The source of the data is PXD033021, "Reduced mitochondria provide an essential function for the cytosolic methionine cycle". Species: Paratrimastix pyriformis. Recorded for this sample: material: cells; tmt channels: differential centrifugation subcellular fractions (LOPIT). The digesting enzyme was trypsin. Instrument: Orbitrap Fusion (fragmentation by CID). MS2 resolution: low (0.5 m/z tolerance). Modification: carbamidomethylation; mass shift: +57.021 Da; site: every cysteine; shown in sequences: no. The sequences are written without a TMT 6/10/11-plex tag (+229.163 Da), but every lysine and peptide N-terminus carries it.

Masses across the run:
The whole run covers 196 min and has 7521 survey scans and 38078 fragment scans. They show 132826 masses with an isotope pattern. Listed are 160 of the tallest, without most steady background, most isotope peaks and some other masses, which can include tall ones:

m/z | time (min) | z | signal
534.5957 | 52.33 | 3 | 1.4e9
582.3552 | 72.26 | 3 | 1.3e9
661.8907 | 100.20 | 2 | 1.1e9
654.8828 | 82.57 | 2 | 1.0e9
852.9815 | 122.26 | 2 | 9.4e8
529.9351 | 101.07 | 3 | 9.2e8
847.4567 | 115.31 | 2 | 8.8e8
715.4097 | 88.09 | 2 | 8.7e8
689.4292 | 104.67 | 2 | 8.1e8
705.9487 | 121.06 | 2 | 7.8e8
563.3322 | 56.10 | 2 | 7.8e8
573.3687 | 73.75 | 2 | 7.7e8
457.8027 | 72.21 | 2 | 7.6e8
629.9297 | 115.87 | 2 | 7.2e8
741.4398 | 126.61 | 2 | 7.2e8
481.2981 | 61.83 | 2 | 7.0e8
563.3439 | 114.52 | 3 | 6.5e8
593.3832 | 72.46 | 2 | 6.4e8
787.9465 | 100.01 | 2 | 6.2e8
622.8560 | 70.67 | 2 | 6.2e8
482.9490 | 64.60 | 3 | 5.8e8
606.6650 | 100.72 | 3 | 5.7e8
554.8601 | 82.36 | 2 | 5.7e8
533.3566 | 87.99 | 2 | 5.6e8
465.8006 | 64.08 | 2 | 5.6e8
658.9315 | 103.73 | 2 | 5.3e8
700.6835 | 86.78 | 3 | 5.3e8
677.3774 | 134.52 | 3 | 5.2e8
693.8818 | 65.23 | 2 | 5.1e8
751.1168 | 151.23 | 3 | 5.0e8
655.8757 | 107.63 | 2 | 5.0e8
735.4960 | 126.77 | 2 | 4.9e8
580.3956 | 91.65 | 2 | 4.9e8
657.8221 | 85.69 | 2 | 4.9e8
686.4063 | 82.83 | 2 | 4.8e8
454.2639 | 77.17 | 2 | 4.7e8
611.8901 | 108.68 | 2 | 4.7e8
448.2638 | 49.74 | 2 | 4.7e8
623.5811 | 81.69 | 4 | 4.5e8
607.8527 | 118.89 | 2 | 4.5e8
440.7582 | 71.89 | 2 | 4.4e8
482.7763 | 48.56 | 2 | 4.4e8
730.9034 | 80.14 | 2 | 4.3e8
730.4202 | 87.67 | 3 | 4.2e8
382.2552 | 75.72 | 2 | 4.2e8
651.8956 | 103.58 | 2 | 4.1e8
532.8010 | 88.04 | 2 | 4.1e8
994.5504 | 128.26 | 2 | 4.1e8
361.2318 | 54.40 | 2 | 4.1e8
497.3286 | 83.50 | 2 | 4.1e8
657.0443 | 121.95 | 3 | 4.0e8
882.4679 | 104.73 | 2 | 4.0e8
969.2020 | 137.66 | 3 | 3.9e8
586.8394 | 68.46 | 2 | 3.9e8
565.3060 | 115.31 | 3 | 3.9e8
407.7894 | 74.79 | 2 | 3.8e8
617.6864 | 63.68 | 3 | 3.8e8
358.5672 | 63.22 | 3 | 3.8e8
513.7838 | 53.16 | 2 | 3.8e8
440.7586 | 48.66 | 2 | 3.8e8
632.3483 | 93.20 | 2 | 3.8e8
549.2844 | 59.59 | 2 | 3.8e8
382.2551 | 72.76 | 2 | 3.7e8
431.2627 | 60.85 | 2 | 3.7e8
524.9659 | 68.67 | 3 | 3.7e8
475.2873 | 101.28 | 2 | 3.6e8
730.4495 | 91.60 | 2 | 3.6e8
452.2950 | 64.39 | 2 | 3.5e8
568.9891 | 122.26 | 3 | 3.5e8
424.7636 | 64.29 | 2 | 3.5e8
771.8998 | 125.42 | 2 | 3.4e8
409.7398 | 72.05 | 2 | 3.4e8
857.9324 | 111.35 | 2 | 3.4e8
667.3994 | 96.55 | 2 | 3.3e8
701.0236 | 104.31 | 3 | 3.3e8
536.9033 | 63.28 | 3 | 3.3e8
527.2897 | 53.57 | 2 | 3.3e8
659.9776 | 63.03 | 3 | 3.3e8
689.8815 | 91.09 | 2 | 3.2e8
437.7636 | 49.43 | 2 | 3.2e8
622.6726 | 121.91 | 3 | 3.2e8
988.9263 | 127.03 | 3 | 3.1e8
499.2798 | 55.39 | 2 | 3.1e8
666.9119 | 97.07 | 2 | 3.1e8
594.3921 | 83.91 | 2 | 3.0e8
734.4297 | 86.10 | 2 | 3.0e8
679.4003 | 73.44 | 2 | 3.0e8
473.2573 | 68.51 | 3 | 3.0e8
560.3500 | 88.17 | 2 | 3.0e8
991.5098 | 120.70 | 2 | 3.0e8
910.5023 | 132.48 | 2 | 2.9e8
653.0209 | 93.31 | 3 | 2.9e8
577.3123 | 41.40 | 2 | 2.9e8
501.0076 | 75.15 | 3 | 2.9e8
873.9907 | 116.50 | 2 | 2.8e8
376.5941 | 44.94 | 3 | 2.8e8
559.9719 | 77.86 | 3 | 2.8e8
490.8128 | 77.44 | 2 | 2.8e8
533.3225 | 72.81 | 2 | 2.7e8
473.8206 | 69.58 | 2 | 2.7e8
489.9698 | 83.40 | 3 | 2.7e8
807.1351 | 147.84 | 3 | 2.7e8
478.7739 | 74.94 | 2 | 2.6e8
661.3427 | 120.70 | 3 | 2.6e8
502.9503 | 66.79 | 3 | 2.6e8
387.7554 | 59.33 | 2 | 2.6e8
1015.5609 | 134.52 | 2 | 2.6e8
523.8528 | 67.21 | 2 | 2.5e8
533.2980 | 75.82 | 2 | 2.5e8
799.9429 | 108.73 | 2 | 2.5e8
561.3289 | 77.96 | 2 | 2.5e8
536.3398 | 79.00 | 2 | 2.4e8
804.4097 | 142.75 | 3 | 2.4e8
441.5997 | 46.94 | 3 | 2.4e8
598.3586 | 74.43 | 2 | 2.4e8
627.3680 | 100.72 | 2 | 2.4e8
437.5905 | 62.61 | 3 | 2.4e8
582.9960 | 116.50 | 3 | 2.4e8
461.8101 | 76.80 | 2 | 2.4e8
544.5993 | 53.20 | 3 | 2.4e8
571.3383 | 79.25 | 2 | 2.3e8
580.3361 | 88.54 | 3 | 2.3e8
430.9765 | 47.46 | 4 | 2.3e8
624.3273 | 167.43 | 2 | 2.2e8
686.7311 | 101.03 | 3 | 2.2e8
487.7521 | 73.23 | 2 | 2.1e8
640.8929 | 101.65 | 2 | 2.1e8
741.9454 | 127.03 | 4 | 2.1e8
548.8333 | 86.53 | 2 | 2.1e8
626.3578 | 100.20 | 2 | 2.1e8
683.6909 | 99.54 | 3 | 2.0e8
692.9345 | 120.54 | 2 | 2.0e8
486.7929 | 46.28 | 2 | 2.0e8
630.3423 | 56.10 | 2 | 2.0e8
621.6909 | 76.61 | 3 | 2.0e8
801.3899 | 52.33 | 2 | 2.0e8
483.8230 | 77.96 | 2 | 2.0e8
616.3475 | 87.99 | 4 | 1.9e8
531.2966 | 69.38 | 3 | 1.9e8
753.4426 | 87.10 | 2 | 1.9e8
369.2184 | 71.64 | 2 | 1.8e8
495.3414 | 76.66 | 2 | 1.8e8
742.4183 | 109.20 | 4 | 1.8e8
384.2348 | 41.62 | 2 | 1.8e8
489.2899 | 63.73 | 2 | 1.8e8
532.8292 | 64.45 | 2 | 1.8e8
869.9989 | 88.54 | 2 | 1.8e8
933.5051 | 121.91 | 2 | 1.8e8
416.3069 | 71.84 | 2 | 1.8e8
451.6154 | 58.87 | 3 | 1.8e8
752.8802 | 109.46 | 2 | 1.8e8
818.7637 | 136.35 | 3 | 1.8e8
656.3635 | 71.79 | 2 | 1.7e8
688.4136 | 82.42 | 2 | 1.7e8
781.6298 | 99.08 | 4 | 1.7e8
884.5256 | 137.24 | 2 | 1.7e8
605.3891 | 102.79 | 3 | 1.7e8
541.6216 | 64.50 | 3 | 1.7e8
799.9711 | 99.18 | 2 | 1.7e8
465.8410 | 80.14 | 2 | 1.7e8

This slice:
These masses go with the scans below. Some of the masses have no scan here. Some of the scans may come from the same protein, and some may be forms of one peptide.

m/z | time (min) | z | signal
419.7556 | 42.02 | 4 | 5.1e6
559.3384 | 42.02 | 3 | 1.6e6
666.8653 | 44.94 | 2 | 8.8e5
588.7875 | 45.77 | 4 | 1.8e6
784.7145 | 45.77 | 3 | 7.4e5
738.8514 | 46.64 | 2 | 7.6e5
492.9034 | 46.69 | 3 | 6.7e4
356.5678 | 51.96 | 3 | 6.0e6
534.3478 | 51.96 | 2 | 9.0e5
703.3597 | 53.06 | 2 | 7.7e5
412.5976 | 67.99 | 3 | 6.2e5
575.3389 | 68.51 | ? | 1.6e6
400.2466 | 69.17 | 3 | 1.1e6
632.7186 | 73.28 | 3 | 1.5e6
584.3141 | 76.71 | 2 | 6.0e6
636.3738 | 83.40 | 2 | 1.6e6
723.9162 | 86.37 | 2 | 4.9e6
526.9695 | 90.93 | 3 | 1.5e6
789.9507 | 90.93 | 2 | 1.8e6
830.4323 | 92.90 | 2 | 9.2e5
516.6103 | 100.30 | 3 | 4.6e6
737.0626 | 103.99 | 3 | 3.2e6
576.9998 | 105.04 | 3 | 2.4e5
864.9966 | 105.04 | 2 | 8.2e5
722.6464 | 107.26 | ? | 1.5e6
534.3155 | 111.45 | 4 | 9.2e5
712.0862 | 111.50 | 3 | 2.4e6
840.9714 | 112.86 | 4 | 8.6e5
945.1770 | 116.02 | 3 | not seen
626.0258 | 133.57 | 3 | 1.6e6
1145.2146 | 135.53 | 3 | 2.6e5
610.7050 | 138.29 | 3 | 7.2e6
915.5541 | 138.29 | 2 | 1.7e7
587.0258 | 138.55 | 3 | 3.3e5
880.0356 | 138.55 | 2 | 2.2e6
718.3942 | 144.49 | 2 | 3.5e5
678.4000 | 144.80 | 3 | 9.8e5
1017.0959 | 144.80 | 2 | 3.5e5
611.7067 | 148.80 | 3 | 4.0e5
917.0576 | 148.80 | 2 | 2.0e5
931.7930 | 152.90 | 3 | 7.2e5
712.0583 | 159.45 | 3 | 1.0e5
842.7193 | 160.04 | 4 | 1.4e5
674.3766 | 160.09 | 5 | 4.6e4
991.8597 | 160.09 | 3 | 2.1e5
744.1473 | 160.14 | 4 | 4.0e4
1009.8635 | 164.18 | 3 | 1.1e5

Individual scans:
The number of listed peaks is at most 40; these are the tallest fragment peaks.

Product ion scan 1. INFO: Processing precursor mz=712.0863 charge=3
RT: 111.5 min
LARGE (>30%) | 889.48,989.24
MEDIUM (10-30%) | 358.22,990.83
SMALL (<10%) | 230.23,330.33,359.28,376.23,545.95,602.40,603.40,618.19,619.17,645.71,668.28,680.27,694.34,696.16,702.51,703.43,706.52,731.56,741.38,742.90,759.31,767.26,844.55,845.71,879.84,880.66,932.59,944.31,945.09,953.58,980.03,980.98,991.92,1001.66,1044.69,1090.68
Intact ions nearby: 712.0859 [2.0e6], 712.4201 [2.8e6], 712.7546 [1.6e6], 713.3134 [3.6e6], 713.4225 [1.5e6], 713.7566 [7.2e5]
Plausible peptides:
  QPYILSIGQFRPEK [0.99]
From: GDP-Man:Man(3)GlcNAc(2)-PP-Dol alpha-1,2-mannosyltransferase (PAPYR_5396, A0ABQ8UI24)
Fragment annotation: a1 330.33; b1 358.22; b1 isotope 359.28; y1 376.23; y3 602.40; y3 isotope 603.40; y10^2+ 702.51; parent-H2O^3+ 706.52; b4 731.56; b5 844.55; y13^2+ 889.48; b7 1044.69; y7 1090.68

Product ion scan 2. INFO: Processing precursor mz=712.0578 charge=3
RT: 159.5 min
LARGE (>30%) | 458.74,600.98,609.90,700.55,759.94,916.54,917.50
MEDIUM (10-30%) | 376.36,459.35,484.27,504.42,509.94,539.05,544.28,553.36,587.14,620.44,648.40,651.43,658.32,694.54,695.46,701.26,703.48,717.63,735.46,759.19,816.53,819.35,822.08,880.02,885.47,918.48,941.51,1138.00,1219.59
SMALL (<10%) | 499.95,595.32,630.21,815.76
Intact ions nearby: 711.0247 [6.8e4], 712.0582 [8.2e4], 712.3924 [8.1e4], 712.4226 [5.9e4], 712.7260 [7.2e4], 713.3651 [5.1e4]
Plausible peptides:
  AFSLSPGESLPPMVLFGR [0.90]
From: Uncharacterized protein (PAPYR_10404, A0ABQ8U614)
Fragment annotation: y8^2+ 458.74; b9-H2O^2+ 544.28; b9^2+ 553.36; b10-H2O^2+ 600.98; b10^2+ 609.90; a4 620.44; b4 648.40; b11^2+ 658.32; y13^2+ 700.55; b5 735.46; y7 819.35; b14^2+ 822.08; y8 916.54

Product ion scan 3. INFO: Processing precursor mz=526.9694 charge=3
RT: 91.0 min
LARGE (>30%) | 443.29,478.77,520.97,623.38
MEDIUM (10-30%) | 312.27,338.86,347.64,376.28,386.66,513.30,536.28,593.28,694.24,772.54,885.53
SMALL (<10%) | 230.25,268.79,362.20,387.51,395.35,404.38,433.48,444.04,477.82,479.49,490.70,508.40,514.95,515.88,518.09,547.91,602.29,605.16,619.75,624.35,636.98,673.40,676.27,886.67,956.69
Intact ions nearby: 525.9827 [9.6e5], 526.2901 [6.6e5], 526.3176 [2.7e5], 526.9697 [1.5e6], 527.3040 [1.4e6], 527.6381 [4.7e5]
Plausible peptides:
  SQLDVIASCK [0.99]
From: WASH complex subunit 4 (PAPYR_618, A0ABQ8UUT7)
Fragment annotation: y2^2+ 268.79; y3^2+ 312.27; y4^2+ 347.64; y1 376.28; b5^2+ 386.66; y5-H2O^2+ 395.35; y5^2+ 404.38; b6^2+ 443.29; b7^2+ 478.77; b8-H2O^2+ 513.30; parent-H2O^3+ 520.97; y2 536.28; b9-H2O^2+ 593.28; b9^2+ 602.29; y3 623.38; y3 isotope 624.35; b4 673.40; y4 694.24; b5 772.54; b6 885.53; b6 isotope 886.67; b7 956.69

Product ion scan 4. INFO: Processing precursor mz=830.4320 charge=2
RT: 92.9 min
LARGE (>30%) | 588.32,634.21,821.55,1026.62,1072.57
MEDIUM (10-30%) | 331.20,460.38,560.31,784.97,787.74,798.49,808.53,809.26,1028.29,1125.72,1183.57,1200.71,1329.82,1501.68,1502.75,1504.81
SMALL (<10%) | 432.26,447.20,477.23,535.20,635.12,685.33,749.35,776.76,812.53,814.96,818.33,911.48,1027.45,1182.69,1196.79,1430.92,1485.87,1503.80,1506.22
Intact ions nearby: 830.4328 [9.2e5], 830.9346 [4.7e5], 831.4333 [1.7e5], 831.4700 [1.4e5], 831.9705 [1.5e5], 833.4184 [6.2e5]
Plausible peptides:
  TEQPLLDVACER [0.99]
From: Vacuolar protein sorting-associated protein 13C (PAPYR_3398, A0ABQ8UUH1)
Fragment annotation: b1 331.20; a2 432.26; y3-NH3 447.20; b2 460.38; y4 535.20; a3 560.31; b3 588.32; y5 634.21; y5 isotope 635.12; b4 685.33; y6 749.35; b5 798.49; parent-H2O^2+ 821.55; b6 911.48; b7 1026.62; b7 isotope 1027.45; y9 1072.57; b8 1125.72; y10-H2O 1182.69; y10-NH3 1183.57; b9 1196.79; y10 1200.71; y11 1329.82; b11 1485.87

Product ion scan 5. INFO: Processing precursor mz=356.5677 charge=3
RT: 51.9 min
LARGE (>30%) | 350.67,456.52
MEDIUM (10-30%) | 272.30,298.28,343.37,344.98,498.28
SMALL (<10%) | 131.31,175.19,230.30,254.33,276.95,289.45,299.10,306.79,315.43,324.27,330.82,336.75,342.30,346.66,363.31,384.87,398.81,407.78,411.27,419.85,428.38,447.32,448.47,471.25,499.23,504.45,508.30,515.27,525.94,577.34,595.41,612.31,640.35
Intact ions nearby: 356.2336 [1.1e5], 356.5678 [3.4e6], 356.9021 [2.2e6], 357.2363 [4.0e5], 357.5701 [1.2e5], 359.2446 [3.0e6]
Plausible peptides:
  LLPSRPR [0.99]
From: 40S ribosomal protein S15-3 (PAPYR_5395, A0ABQ8UHZ8)
Fragment annotation: y1 175.19; y2 272.30; y5^2+ 306.79; a1 315.43; b1 343.37; parent-H2O^3+ 350.67; y6^2+ 363.31; b5^2+ 398.81; y3 428.38; b6^2+ 447.32; b2 456.52; y4-NH3 498.28; y4-NH3 isotope 499.23; y5-NH3 595.41

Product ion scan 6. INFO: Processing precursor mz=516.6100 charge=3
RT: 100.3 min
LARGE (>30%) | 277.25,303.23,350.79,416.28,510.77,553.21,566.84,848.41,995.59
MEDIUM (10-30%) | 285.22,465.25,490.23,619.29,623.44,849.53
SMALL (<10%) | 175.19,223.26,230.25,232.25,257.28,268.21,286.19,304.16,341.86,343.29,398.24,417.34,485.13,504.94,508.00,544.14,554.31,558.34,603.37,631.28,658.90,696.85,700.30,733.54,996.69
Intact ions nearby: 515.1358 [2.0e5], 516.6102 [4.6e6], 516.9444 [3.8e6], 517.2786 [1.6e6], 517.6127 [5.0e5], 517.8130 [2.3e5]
Plausible peptides:
  LFENDFHIAGR [0.99]
From: WASH complex subunit 4 (PAPYR_618, A0ABQ8UUT7)
Fragment annotation: y1 175.19; y2 232.25; y5^2+ 277.25; y3-H2O 285.22; y3 303.23; b1 343.29; y6^2+ 350.79; y4-H2O 398.24; y4 416.28; y4 isotope 417.34; y8^2+ 465.25; b2 490.23; parent-H2O^3+ 510.77; y5 553.21; y5 isotope 554.31; b7^2+ 566.84; y10^2+ 603.37; b3 619.29; b8^2+ 623.44; b9^2+ 658.90; y6 700.30; b4 733.54; b5 848.41; b5 isotope 849.53; b6 995.59; b6 isotope 996.69

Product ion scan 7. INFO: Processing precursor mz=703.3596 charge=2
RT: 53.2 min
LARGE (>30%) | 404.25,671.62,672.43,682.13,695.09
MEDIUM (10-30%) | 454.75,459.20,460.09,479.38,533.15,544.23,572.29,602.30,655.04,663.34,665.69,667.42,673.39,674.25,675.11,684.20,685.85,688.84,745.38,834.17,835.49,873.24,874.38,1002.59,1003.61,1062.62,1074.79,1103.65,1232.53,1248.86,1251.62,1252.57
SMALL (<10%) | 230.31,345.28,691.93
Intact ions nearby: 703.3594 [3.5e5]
Plausible peptides:
  DNITAEEASAR [0.99]
From: Dephospho-CoA kinase (PAPYR_2187, A0ABQ8UT23)
Fragment annotation: b1 345.28; y4 404.25; b2 459.20; y5 533.15; a3 544.23; b3 572.29; b4 673.39; b4 isotope 674.25; b7 1002.59

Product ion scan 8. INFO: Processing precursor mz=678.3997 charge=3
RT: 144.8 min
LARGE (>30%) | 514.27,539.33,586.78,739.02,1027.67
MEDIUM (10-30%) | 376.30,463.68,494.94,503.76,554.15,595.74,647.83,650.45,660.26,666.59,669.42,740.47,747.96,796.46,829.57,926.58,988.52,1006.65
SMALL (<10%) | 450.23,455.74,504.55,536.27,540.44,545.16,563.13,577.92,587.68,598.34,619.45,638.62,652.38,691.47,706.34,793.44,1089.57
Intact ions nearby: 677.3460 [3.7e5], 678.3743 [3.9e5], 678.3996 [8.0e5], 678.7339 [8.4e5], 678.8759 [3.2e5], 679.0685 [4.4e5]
Plausible peptides:
  SPALAAWTPLGSLYK [0.99]
From: Uncharacterized protein (PAPYR_10404, A0ABQ8U614)
Fragment annotation: y1 376.30; b7^2+ 463.68; y7-H2O^2+ 494.94; y7^2+ 503.76; b8^2+ 514.27; y2 539.33; y2 isotope 540.44; b9^2+ 563.13; b4 598.34; b10^2+ 619.45; b11^2+ or y9^2+ 647.83; y3 652.38; b5 669.42; b12^2+ 691.47; b13-H2O^2+ 739.02; b6 740.47; b13^2+ 747.96; y5 796.46; b14^2+ 829.57; b7 926.58; y7 1006.65; b8 1027.67; y8-H2O 1089.57

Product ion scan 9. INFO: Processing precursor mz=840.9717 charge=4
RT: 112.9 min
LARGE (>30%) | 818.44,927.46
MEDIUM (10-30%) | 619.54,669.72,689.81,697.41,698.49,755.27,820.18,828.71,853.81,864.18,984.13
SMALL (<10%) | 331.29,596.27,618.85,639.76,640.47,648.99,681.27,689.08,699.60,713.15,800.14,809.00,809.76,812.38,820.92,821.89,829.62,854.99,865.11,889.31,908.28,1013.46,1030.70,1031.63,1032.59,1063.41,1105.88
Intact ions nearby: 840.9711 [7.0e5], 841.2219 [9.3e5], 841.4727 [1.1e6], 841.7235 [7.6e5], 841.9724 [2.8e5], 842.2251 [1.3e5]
Plausible peptides:
  TPPATPPSSSGSVLFAPLSTPPSGTPAKPR [0.90]
From: Sey1/RHD3-like three-helix bundle domain-containing protein (PAPYR_8143, A0ABQ8UDY4)
Fragment annotation: b1 331.29; b4 596.27; y10^2+ or y16^3+ 618.85; y11^2+ 669.72; b5 697.41; y12^2+ 713.15; y14^2+ or y23-H2O^3+ 818.44; b15^2+ 828.71; y15^2+ 853.81; b16^2+ 864.18; y16^2+ 927.46

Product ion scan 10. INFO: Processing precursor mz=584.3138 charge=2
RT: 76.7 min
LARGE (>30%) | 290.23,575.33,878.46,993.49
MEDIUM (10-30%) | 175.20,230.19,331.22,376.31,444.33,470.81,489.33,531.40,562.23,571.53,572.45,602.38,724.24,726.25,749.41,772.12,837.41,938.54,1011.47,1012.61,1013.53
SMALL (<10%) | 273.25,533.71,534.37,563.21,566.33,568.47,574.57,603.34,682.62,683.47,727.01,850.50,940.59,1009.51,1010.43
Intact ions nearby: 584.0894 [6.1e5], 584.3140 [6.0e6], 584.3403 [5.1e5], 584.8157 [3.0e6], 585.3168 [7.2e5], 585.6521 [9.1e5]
Plausible peptides:
  TLSAFEDR [0.99]
From: WASH complex subunit 4 (PAPYR_618, A0ABQ8UUT7)
Fragment annotation: y1 175.20; y2 290.23; b1 331.22; b2 444.33; b3 531.40; y4 566.33; parent-H2O^2+ 575.33; b4 602.38; b4 isotope 603.34; y6 724.24; b5 749.41; y7 837.41; a6 850.50; b6 878.46; b7 993.49

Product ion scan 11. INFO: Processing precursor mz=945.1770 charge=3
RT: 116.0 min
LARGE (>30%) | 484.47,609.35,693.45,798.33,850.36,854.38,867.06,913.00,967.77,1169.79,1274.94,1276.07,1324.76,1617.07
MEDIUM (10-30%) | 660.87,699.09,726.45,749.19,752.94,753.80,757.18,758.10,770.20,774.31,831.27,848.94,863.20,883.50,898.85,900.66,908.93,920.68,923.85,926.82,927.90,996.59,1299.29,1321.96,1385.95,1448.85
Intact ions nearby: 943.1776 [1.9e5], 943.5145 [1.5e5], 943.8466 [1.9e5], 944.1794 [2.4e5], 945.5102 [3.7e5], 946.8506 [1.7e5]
Plausible peptides:
  LAVTTTNENFQPAPAADGPVAYK [0.45]
From: Vacuolar protein sorting-associated protein 13C (PAPYR_3398, A0ABQ8UUH1), if the peptide is right
Fragment annotation: y10^2+ 609.35; b10^2+ 660.87; y12^2+ 693.45; y13^2+ 757.18; y14^2+ 831.27; y12 1385.95; b11 1448.85; b13 1617.07

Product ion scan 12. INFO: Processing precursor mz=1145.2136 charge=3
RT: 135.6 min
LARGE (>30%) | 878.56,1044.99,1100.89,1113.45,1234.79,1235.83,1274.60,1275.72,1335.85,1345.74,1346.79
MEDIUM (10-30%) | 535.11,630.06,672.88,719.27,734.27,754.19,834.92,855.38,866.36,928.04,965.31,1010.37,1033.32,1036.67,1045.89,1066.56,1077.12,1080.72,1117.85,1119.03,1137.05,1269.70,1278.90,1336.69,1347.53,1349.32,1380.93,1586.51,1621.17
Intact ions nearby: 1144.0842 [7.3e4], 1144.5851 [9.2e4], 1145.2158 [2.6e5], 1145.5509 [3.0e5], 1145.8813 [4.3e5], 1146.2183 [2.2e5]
Plausible peptides:
  TDMAAFGSTYAPLLDADETPATSGSGAASTTAR [0.90]
From: Uncharacterized protein (PAPYR_220, A0ABQ8UV60)
Fragment annotation: y5 535.11; b5 719.27; y8 734.27; b14^2+ 834.92; b6 866.36; y10 878.56; b16^2+ 928.04; y11 965.31; b8 1010.37; y22^2+ 1044.99; y12 1066.56; y23^2+ 1080.72; b19^2+ 1100.89; y14 1234.79; y14 isotope 1235.83; b23-H2O^2+ 1269.70; b10 1274.60; b10 isotope 1275.72; b23^2+ 1278.90; y15 1335.85; y15 isotope 1336.69; b11 1345.74; b11 isotope 1346.79; y28-H2O^2+ 1349.32

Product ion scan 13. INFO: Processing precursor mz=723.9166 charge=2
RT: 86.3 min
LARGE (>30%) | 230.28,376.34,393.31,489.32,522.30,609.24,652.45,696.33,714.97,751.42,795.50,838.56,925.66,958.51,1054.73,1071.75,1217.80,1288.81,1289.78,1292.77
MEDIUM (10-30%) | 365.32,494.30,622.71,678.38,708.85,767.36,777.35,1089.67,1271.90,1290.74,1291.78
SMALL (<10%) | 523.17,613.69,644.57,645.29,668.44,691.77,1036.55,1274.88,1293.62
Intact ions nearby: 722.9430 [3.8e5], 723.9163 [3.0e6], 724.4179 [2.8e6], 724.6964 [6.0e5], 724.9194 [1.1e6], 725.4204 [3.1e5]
Plausible peptides:
  YESSVYLK [0.99]
From: Sey1/RHD3-like three-helix bundle domain-containing protein (PAPYR_8143, A0ABQ8UDY4)
Fragment annotation: a1 365.32; y1 376.34; b1 393.31; y2 489.32; a2 494.30; b2 522.30; b2 isotope 523.17; b3 609.24; y3 652.45; a4 668.44; b4-H2O 678.38; b4 696.33; parent-H2O^2+ 714.97; y4 751.42; a5 767.36; b5-H2O 777.35; b5 795.50; y5 838.56; y6 925.66; b6 958.51; y7-H2O 1036.55; y7 1054.73

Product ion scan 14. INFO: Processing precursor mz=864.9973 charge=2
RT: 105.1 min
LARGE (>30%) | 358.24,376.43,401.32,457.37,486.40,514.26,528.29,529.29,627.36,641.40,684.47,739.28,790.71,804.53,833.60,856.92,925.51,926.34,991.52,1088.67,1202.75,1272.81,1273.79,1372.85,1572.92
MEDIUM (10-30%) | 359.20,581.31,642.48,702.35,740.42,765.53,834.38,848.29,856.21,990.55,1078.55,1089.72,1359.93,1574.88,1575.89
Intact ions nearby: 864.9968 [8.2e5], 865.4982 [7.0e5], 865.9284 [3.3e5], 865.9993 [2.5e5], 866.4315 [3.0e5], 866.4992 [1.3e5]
Plausible peptides:
  QVALYGESAPLPVR [0.99]
From: Vacuolar protein sorting-associated protein 13C (PAPYR_3398, A0ABQ8UUH1)
Fragment annotation: b1 358.24; b2 457.37; b3 528.29; y5 581.31; b4 641.40; b4 isotope 642.48; y7 739.28; y7 isotope 740.42; b5 804.53; parent-H2O^2+ 856.21; y9 925.51; b7 990.55; y10 1088.67; y10 isotope 1089.72; y12 1272.81

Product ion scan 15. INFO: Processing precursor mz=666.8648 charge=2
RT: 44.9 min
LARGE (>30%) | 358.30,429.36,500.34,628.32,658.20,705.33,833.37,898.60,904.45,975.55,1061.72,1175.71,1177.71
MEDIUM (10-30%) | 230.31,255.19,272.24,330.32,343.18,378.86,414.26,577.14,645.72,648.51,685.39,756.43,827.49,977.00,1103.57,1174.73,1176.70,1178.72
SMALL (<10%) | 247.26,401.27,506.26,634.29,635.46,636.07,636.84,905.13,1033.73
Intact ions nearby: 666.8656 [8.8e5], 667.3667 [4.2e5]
Plausible peptides:
  QAAQGAAAYPR [0.99]
From: Vacuolar protein sorting-associated protein 13C (PAPYR_3398, A0ABQ8UUH1)
Fragment annotation: y2-NH3 255.19; y2 272.24; a1 330.32; b1 358.30; a2 401.27; b2 429.36; b3 500.34; y4 506.26; y5 577.14; b4 628.32; y6 648.51; parent-H2O^2+ 658.20; b5 685.39; y7 705.33; b6 756.43; b7 827.49; y8 833.37; b8 898.60; y9 904.45; y10 975.55; a9 1033.73; b9 1061.72

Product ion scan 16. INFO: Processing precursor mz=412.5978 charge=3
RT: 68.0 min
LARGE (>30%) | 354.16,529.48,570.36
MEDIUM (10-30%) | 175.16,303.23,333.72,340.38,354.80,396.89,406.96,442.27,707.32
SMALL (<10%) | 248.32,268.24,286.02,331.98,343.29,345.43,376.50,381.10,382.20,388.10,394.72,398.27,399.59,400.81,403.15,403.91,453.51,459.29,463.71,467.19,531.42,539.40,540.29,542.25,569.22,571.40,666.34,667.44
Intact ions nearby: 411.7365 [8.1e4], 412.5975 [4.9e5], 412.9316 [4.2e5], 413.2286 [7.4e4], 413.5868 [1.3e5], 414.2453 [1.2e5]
Plausible peptides:
  IVQHLIQR [0.99]
From: Vacuolar protein sorting-associated protein 13C (PAPYR_3398, A0ABQ8UUH1)
Fragment annotation: y1 175.16; y2 303.23; y5^2+ 333.72; b1 343.29; b4^2+ 354.16; parent-H2O^3+ 406.96; b2 442.27; y4 529.48; b7^2+ 531.42; b3 570.36; b3 isotope 571.40; y5 666.34; y5 isotope 667.44; b4 707.32

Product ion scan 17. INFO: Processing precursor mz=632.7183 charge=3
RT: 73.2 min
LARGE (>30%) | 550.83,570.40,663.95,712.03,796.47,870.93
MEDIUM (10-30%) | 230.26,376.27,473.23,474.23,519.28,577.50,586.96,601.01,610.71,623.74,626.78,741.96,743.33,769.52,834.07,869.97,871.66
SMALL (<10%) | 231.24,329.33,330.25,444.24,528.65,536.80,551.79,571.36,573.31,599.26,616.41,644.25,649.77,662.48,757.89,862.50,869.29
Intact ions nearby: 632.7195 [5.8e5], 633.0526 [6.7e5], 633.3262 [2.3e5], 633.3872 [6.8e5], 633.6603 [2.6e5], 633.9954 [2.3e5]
Plausible peptides:
  EDVAVKPEPPK [0.99]
From: Uncharacterized protein (PAPYR_220, A0ABQ8UV60)
Fragment annotation: y1 376.27; y2 473.23; b2 474.23; b6^2+ 550.83; y3 570.40; y3 isotope 571.36; b3 573.31; y6^2+ 577.50; b7^2+ 599.26; b4 644.25; y8^2+ 662.48; b8^2+ 663.95; y9^2+ 712.03; b5 743.33; y10^2+ 769.52; y5 796.47

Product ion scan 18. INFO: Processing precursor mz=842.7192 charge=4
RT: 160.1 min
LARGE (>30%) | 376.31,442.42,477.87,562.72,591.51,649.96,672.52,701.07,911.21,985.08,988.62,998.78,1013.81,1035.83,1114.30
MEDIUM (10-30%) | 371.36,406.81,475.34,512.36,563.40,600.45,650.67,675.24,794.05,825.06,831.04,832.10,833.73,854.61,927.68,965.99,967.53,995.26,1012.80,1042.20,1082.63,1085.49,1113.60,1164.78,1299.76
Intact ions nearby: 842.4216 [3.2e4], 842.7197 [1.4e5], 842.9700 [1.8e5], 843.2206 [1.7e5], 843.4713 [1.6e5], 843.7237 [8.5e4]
Plausible peptides:
  VGAAAAAAAASTGVPAAVALFGPEEPSTDLVK [0.90]
From: Vacuolar protein sorting-associated protein 13C (PAPYR_3398, A0ABQ8UUH1)
Fragment annotation: b7^2+ 371.36; y1 376.31; b8^2+ 406.81; b9^2+ 442.42; y2 475.34; b13^2+ 600.45; y10^2+ 672.52; y11^2+ 701.07; y13^2+ 831.04; b19^2+ 854.61; b20^2+ 911.21; y7 988.62; y18^2+ 1035.83; y19^2+ 1085.49; y20^2+ 1113.60

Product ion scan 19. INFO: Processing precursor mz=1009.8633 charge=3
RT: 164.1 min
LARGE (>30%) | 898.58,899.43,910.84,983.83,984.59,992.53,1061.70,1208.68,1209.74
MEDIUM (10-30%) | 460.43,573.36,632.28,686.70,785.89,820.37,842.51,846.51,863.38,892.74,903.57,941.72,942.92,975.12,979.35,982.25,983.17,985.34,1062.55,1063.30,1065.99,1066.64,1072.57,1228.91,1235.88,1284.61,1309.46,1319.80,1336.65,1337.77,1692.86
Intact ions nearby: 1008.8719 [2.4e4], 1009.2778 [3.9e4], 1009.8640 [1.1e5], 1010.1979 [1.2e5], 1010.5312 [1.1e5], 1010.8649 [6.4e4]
Plausible peptides:
  EATTPLVMYANGDVQFYPDLIITAR [0.99]
From: Uncharacterized protein (PAPYR_10404, A0ABQ8U614)
Fragment annotation: y4 460.43; y5 573.36; b4 632.28; y6 686.70; b6 842.51; b14^2+ 846.51; y8 898.58; y8 isotope 899.43; b15^2+ 910.84; b7 941.72; b16-H2O^2+ 975.12; b16^2+ 983.83; y9 1061.70; y9 isotope 1062.55; b17^2+ 1065.99; b8 1072.57; y10 1208.68; b9 1235.88; b21^2+ 1284.61; y11-NH3 1319.80; y11 1336.65; y11 isotope 1337.77

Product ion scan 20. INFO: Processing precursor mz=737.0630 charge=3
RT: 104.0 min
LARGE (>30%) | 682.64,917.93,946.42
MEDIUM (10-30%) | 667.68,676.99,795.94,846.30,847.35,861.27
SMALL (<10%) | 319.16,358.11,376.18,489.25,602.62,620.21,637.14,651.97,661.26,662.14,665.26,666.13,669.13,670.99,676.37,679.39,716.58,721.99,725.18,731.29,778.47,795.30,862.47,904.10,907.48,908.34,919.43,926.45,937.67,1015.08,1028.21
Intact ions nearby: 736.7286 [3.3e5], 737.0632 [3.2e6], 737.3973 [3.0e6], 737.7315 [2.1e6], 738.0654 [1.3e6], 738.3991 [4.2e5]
Plausible peptides:
  TFNSVEVKPEMIGHY [0.99]
From: 40S ribosomal protein S15-3 (PAPYR_5395, A0ABQ8UHZ8)
Fragment annotation: y2 319.16; y3 376.18; y4 489.25; y5 620.21; y9^2+ 651.97; b14^3+ 676.99; b4 679.39; b8^2+ 682.64; y10^2+ 716.58; b5 778.47; b10^2+ 795.94; y7 846.30; b11^2+ 861.27; b6 907.48; b6 isotope 908.34; b12^2+ 917.93; b13^2+ 946.42

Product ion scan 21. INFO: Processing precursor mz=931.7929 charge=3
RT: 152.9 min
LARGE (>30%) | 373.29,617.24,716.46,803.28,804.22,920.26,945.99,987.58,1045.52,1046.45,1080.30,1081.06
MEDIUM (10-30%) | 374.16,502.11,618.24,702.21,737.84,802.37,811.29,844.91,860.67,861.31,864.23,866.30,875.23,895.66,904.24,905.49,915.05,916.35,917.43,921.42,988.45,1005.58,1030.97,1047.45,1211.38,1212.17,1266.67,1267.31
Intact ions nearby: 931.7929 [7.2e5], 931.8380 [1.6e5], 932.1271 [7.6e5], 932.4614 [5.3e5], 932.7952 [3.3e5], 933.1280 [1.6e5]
Plausible peptides:
  EVCGQLEPLFAEWTTSVDEPTR [0.90]
From: Uncharacterized protein (PAPYR_3084, A0ABQ8UNR6)
Fragment annotation: y3 373.29; y3 isotope 374.16; y4 502.11; y5 617.24; y6 716.46; b11^2+ 737.84; b12^2+ 802.37; y7 or b5 803.28; y15^2+ 875.23; y8 904.24; b6 916.35; y9 1005.58; b7 1045.52; b7 isotope 1046.45; b19^2+ 1211.38

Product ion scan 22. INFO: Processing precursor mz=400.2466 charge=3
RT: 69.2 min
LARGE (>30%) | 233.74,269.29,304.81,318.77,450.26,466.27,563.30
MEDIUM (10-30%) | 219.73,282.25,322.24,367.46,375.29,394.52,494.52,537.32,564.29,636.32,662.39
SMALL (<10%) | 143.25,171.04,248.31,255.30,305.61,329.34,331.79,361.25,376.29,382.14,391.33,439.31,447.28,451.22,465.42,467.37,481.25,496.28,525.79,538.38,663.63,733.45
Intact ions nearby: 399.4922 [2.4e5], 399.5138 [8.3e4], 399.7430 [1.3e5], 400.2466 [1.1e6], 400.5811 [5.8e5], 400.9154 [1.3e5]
Plausible peptides:
  VHAVIQFR [0.99]
From: Smad nuclear-interacting protein 1 (PAPYR_8050, A0ABQ8UBJ4)
Fragment annotation: b2^2+ 233.74; b3^2+ 269.29; y4^2+ 282.25; b4^2+ 318.77; y2 322.24; b1 329.34; y5^2+ 331.79; y6^2+ 367.46; b5^2+ 375.29; parent-H2O^3+ 394.52; b6^2+ 439.31; y3 450.26; y3 isotope 451.22; b2 466.27; b2 isotope 467.37; b3 537.32; b3 isotope 538.38; y4 563.30; y4 isotope 564.29; b4 636.32; y5 662.39; y6 733.45

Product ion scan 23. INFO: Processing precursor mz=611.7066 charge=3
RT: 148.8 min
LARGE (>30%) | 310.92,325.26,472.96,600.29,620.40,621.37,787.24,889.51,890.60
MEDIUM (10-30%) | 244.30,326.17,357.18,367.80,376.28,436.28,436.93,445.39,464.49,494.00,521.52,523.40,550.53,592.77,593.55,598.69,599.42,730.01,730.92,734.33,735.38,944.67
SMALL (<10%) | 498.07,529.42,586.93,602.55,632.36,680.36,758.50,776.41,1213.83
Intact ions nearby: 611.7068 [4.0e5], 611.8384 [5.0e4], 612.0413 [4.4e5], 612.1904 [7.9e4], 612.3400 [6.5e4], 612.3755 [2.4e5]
Plausible peptides:
  QVAFTLPLNPFK [0.99]
From: Flavo-diiron protein FprA1 (PAPYR_8445, A0ABQ8UG79)
Fragment annotation: y3^2+ 310.92; y4^2+ 367.80; y1 376.28; b6-H2O^2+ 436.28; b6^2+ 445.39; y6^2+ 472.96; b7^2+ 494.00; y2 523.40; y7^2+ 529.42; b8^2+ 550.53; y3 620.40; y3 isotope 621.37; y4 734.33; y4 isotope 735.38; b5-H2O 758.50; b5 776.41; b6 889.51; b6 isotope 890.60; y6 944.67; b9 1213.83

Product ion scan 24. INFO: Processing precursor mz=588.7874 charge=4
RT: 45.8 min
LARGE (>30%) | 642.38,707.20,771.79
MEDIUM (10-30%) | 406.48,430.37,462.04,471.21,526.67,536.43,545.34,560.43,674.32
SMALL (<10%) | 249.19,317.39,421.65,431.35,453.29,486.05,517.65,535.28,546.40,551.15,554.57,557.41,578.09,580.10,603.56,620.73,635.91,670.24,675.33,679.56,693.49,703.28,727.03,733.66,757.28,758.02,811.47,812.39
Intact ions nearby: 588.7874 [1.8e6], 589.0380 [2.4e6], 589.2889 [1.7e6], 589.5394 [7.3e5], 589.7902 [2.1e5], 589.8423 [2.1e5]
Plausible peptides:
  RPTQEETPDEEHEDLAAR [0.99]
From: 40S ribosomal protein S15-3 (PAPYR_5395, A0ABQ8UHZ8)
Fragment annotation: y3 317.39; y7^2+ 406.48; y4 430.37; y4 isotope 431.35; y8^2+ 471.21; y9^2+ 535.28; b7^2+ 536.43; y5 545.34; y5 isotope 546.40; b12^3+ 560.43; b13^3+ 603.56; b9^2+ 642.38; y6 674.32; y6 isotope 675.33; b10^2+ 707.20; b11^2+ 771.79; y7 811.47; y7 isotope 812.39

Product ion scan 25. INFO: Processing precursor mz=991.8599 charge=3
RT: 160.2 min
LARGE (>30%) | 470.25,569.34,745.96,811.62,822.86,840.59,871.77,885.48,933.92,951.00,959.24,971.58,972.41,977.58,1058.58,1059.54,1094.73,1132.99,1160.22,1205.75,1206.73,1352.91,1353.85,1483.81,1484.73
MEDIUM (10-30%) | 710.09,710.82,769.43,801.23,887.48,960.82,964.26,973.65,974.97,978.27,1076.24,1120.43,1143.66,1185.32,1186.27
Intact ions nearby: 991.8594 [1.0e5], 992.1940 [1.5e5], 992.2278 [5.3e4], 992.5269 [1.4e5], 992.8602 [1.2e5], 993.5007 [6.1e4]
Plausible peptides:
  ILLVTAHPDDDAMFFSPTLTALAER [0.90]
From: N-acetylglucosaminylphosphatidylinositol deacetylase (PAPYR_9555, A0ABQ8UF72)
Fragment annotation: b3 569.34; b11^2+ 710.82; b12^2+ 745.96; b13^2+ 811.62; b6 840.59; y9 971.58; y9 isotope 972.41; b7 977.58; y10 1058.58; y10 isotope 1059.54; y11 1205.75; y11 isotope 1206.73; y12 1352.91; y12 isotope 1353.85; y13 1483.81

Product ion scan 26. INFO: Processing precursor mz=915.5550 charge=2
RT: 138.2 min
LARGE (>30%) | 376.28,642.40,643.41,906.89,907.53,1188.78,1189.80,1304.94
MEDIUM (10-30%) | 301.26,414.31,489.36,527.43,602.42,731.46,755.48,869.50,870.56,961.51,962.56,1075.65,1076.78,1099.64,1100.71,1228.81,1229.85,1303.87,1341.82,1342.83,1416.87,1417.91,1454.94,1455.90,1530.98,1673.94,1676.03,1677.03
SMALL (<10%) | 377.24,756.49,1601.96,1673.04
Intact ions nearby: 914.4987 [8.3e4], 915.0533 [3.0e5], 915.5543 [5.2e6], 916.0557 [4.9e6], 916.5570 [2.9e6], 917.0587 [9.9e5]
Plausible peptides:
  ALLDLNTEELIK [0.99]
From: 40S ribosomal protein S15-3 (PAPYR_5395, A0ABQ8UHZ8)
Fragment annotation: b1 301.26; y1 376.28; y1 isotope 377.24; b2 414.31; y2 489.36; b3 527.43; y3 602.42; b4 642.40; b4 isotope 643.41; y4 731.46; b5 755.48; b5 isotope 756.49; b6 869.50; parent-H2O^2+ 906.89; parent-NH3^2+ 907.53; y6 961.51; y7 1075.65; b8 1099.64; y8 1188.78; b9 1228.81; y9 1303.87; b10 1341.82; y10 1416.87; b11 1454.94

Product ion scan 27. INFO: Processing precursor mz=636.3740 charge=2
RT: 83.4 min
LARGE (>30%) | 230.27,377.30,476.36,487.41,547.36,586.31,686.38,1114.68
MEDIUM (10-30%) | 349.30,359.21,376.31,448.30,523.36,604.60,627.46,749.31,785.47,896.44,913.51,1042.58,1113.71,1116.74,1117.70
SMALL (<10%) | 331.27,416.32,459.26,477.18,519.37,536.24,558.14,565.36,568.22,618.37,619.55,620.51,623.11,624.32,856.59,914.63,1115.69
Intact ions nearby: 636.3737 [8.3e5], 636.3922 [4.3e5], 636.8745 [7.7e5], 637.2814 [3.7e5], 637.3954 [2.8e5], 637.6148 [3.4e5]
Plausible peptides:
  EGAVYFK [0.99]
From: Vacuolar protein sorting-associated protein 13C (PAPYR_3398, A0ABQ8UUH1)
Fragment annotation: a1 331.27; b1 359.21; y1 376.31; b2 416.32; a3 459.26; b3 487.41; y2 523.36; b4-H2O 568.22; b4 586.31; parent-H2O^2+ 627.46; y3 686.38; b5 749.31; y4 785.47; y5 856.59; b6 896.44; y6 913.51; y6 isotope 914.63

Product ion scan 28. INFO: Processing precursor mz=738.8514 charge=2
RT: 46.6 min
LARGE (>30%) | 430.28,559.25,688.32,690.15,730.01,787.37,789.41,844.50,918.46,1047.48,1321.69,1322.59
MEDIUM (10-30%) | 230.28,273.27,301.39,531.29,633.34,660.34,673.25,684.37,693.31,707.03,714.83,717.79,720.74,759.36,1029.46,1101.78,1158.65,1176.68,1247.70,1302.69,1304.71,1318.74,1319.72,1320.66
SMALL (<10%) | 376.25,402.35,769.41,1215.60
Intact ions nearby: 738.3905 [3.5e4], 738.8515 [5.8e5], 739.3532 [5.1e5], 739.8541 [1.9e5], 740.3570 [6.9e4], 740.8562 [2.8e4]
Plausible peptides:
  AEEEVGPCGGSR [0.99]
From: F-box domain-containing protein (PAPYR_6059, A0ABQ8UL77)
Fragment annotation: a1 273.27; b1 301.39; y4 376.25; a2 402.35; b2 430.28; a3 531.29; b3 559.25; y6 633.34; a4 660.34; y7-NH3 673.25; b4 688.32; y7 690.15; parent-H2O^2+ 730.01; a5 759.36; b5-H2O 769.41; b5 787.37; y8 789.41; b6 844.50; y9 918.46; y10-H2O 1029.46; y10 1047.48; b8 1101.78; b9 1158.65; y11 1176.68; b10 1215.60; b11 1302.69

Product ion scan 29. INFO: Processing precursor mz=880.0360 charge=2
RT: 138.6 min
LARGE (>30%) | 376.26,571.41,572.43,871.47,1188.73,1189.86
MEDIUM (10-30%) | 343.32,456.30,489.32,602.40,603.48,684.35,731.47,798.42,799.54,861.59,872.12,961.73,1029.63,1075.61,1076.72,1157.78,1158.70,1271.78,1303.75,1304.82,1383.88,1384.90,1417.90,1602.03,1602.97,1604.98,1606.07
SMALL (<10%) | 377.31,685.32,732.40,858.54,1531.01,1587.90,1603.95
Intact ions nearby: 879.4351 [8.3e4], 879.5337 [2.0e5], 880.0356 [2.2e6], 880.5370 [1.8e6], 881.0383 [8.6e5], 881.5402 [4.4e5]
Against scan 26, the neutral mass is about 71.04 Da lighter. Shared peaks include scan 26's y1, y2, y3, y4, y6, y7, y8 and y9. Moved by the same mass: scan 26's b2 to 343.32 (b1 here), b3 to 456.30 (b2 here), b4 to 571.41 (b3 here), b5 to 684.35 (b4 here), b6 to 798.42 (b5 here).
Plausible peptides:
  LLDLNTEELIK [0.99]
From: 40S ribosomal protein S15-3 (PAPYR_5395, A0ABQ8UHZ8)
Fragment annotation: b1 343.32; y1 376.26; y1 isotope 377.31; b2 456.30; y2 489.32; b3 571.41; b3 isotope 572.43; y3 602.40; y3 isotope 603.48; b4 684.35; y4 731.47; y4 isotope 732.40; b5 798.42; y6 961.73; y7 1075.61; y7 isotope 1076.72; y8 1188.73; y9 1303.75; b10 1383.88

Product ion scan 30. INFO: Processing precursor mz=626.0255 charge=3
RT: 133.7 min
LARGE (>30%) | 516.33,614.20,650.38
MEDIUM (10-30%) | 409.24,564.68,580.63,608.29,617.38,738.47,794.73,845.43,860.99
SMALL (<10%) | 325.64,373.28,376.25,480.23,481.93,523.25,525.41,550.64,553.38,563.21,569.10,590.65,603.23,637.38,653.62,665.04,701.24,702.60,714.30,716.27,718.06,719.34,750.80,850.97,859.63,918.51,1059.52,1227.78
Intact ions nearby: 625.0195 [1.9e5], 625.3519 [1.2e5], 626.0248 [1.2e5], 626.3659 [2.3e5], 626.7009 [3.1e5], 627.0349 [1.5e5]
Plausible peptides:
  DKDVDELMALLR [0.99]
From: WASH complex subunit 4 (PAPYR_618, A0ABQ8UUT7)
Fragment annotation: b3^2+ 409.24; b5^2+ 516.33; b6^2+ 580.63; y5 603.23; b7^2+ 637.38; b2 702.60; y6 716.27; b9^2+ 738.47; b10^2+ 794.73; y7 845.43; y9 1059.52

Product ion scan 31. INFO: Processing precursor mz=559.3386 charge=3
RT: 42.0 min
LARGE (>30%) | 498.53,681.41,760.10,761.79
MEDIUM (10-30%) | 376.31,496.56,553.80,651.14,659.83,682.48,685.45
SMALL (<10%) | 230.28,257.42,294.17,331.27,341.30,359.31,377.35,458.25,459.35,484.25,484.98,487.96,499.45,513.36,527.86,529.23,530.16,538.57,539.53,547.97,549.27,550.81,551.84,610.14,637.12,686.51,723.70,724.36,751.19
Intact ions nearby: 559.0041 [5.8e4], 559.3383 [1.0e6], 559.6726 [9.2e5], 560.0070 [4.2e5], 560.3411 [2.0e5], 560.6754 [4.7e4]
Plausible peptides:
  EVVQPGRPAHK [0.99]
From: Dephospho-CoA kinase (PAPYR_2187, A0ABQ8UT23)
Fragment annotation: y4^2+ 341.30; b1 or y1-NH3 359.31; y1 376.31; y1 isotope 377.35; b2 458.25; b2 isotope 459.35; y7^2+ 496.56; b7^2+ 498.53; y2 513.36; y9^2+ 610.14; b10^2+ 651.14; y10^2+ 659.83; y4 681.41; y4 isotope 682.48; b4 685.45; b4 isotope 686.51

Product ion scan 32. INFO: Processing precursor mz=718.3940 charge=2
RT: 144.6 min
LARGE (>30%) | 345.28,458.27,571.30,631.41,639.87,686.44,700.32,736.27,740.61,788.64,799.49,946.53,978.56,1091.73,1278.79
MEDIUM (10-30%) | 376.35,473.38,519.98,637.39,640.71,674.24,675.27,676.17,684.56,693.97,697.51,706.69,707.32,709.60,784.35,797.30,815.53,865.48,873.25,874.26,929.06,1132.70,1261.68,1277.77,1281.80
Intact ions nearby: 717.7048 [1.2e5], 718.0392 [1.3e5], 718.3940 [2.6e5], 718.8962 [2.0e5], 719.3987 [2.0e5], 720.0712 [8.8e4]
Plausible peptides:
  DLIEVFWER [0.99]
From: Vacuolar protein sorting-associated protein 13C (PAPYR_3398, A0ABQ8UUH1)
Fragment annotation: b1 345.28; b2 458.27; b3 571.30; y4 637.39; b4 700.32; parent-H2O^2+ 709.60; y5 736.27; b5 799.49; y6 865.48; b6 946.53; y7 978.56; y8 1091.73; b7 1132.70; b8 1261.68

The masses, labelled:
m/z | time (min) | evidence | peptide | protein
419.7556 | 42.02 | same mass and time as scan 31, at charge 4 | EVVQPGRPAHK | Dephospho-CoA kinase (A0ABQ8UT23)
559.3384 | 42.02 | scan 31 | EVVQPGRPAHK | Dephospho-CoA kinase (A0ABQ8UT23)
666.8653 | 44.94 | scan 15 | QAAQGAAAYPR | Vacuolar protein sorting-associated protein 13C (A0ABQ8UUH1)
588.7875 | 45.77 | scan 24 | RPTQEETPDEEHEDLAAR | 40S ribosomal protein S15-3 (A0ABQ8UHZ8)
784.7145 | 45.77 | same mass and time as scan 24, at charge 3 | RPTQEETPDEEHEDLAAR | 40S ribosomal protein S15-3 (A0ABQ8UHZ8)
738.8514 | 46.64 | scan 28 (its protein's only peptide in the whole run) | AEEEVGPCGGSR | F-box domain-containing protein (A0ABQ8UL77) (rests on one peptide)
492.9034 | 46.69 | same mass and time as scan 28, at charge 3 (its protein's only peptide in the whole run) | AEEEVGPCGGSR | F-box domain-containing protein (A0ABQ8UL77) (rests on one peptide)
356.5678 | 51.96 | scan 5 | LLPSRPR | 40S ribosomal protein S15-3 (A0ABQ8UHZ8)
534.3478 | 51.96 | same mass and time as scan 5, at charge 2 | LLPSRPR | 40S ribosomal protein S15-3 (A0ABQ8UHZ8)
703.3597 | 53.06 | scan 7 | DNITAEEASAR | Dephospho-CoA kinase (A0ABQ8UT23)
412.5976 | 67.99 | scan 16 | IVQHLIQR | Vacuolar protein sorting-associated protein 13C (A0ABQ8UUH1)
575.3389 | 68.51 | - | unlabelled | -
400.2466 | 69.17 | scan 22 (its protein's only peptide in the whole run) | VHAVIQFR | Smad nuclear-interacting protein 1 (A0ABQ8UBJ4) (rests on one peptide)
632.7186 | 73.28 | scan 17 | EDVAVKPEPPK | Uncharacterized protein (A0ABQ8UV60)
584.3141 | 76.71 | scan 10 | TLSAFEDR | WASH complex subunit 4 (A0ABQ8UUT7)
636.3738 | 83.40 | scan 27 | EGAVYFK | Vacuolar protein sorting-associated protein 13C (A0ABQ8UUH1)
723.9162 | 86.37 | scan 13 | YESSVYLK | Sey1/RHD3-like three-helix bundle domain-containing protein (A0ABQ8UDY4)
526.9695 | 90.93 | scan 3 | SQLDVIASCK | WASH complex subunit 4 (A0ABQ8UUT7)
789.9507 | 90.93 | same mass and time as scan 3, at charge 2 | SQLDVIASCK | WASH complex subunit 4 (A0ABQ8UUT7)
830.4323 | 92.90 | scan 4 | TEQPLLDVACER | Vacuolar protein sorting-associated protein 13C (A0ABQ8UUH1)
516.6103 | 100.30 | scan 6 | LFENDFHIAGR | WASH complex subunit 4 (A0ABQ8UUT7)
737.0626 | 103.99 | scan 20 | TFNSVEVKPEMIGHY | 40S ribosomal protein S15-3 (A0ABQ8UHZ8)
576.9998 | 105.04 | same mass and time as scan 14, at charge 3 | QVALYGESAPLPVR | Vacuolar protein sorting-associated protein 13C (A0ABQ8UUH1)
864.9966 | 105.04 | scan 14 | QVALYGESAPLPVR | Vacuolar protein sorting-associated protein 13C (A0ABQ8UUH1)
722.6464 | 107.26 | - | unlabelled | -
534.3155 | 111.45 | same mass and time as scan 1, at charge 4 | QPYILSIGQFRPEK | GDP-Man:Man(3)GlcNAc(2)-PP-Dol alpha-1,2-mannosyltransferase (A0ABQ8UI24)
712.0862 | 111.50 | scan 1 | QPYILSIGQFRPEK | GDP-Man:Man(3)GlcNAc(2)-PP-Dol alpha-1,2-mannosyltransferase (A0ABQ8UI24)
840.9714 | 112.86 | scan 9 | TPPATPPSSSGSVLFAPLSTPPSGTPAKPR | Sey1/RHD3-like three-helix bundle domain-containing protein (A0ABQ8UDY4)
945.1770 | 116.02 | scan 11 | LAVTTTNENFQPAPAADGPVAYK (only a guess) | Vacuolar protein sorting-associated protein 13C (A0ABQ8UUH1), if the peptide is right
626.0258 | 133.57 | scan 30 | DKDVDELMALLR | WASH complex subunit 4 (A0ABQ8UUT7)
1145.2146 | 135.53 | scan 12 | TDMAAFGSTYAPLLDADETPATSGSGAASTTAR | Uncharacterized protein (A0ABQ8UV60)
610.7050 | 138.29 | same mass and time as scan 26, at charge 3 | ALLDLNTEELIK | 40S ribosomal protein S15-3 (A0ABQ8UHZ8)
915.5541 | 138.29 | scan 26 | ALLDLNTEELIK | 40S ribosomal protein S15-3 (A0ABQ8UHZ8)
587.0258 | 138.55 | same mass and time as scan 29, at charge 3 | LLDLNTEELIK | 40S ribosomal protein S15-3 (A0ABQ8UHZ8)
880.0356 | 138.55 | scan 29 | LLDLNTEELIK | 40S ribosomal protein S15-3 (A0ABQ8UHZ8)
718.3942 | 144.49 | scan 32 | DLIEVFWER | Vacuolar protein sorting-associated protein 13C (A0ABQ8UUH1)
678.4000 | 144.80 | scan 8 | SPALAAWTPLGSLYK | Uncharacterized protein (A0ABQ8U614)
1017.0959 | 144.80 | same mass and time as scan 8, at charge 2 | SPALAAWTPLGSLYK | Uncharacterized protein (A0ABQ8U614)
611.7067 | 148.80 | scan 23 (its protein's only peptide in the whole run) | QVAFTLPLNPFK | Flavo-diiron protein FprA1 (A0ABQ8UG79) (rests on one peptide)
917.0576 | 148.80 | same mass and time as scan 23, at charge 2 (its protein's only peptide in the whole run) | QVAFTLPLNPFK | Flavo-diiron protein FprA1 (A0ABQ8UG79) (rests on one peptide)
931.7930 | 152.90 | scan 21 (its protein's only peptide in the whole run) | EVCGQLEPLFAEWTTSVDEPTR | Uncharacterized protein (A0ABQ8UNR6) (rests on one peptide)
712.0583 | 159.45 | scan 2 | AFSLSPGESLPPMVLFGR | Uncharacterized protein (A0ABQ8U614)
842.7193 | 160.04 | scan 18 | VGAAAAAAAASTGVPAAVALFGPEEPSTDLVK | Vacuolar protein sorting-associated protein 13C (A0ABQ8UUH1)
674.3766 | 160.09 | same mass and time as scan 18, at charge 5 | VGAAAAAAAASTGVPAAVALFGPEEPSTDLVK | Vacuolar protein sorting-associated protein 13C (A0ABQ8UUH1)
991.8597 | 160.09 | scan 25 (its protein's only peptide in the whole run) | ILLVTAHPDDDAMFFSPTLTALAER | N-acetylglucosaminylphosphatidylinositol deacetylase (A0ABQ8UF72) (rests on one peptide)
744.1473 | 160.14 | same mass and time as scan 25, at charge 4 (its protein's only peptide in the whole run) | ILLVTAHPDDDAMFFSPTLTALAER | N-acetylglucosaminylphosphatidylinositol deacetylase (A0ABQ8UF72) (rests on one peptide)
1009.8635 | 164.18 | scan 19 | EATTPLVMYANGDVQFYPDLIITAR | Uncharacterized protein (A0ABQ8U614)

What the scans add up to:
- Scans 2, 8 and 19: 3 peptides of Uncharacterized protein (PAPYR_10404, A0ABQ8U614). These scans cover residues 60-74, 113-130 and 346-370 of its 579 residues.
- Scans 3, 6, 10 and 30: 4 peptides of WASH complex subunit 4 (PAPYR_618, A0ABQ8UUT7). These scans cover residues 544-553, 586-597, 672-679 and 726-736 of its 1177 residues.
- Scans 4, 14, 15, 16, 18, 27 and 32: 7 peptides of Vacuolar protein sorting-associated protein 13C (PAPYR_3398, A0ABQ8UUH1). These scans cover residues 7-14, 246-259, 1222-1253, 1320-1330, 1398-1406, 1925-1936 and 1966-1972 of its 2314 residues. Scan 11 may belong here too.
- Scans 5, 20, 24, 26 and 29: 5 peptides of 40S ribosomal protein S15-3 (PAPYR_5395, A0ABQ8UHZ8). These scans cover residues 8-25, 42-60 and 119-133 of its 163 residues.
- Scans 7 and 31: 2 peptides of Dephospho-CoA kinase (PAPYR_2187, A0ABQ8UT23). These scans cover residues 341-351 and 451-461 of its 572 residues.
- Scans 9 and 13: 2 peptides of Sey1/RHD3-like three-helix bundle domain-containing protein (PAPYR_8143, A0ABQ8UDY4). These scans cover residues 182-189 and 353-382 of its 397 residues.
- Scans 12 and 17: 2 peptides of Uncharacterized protein (PAPYR_220, A0ABQ8UV60). These scans cover residues 616-648 and 715-725 of its 1334 residues.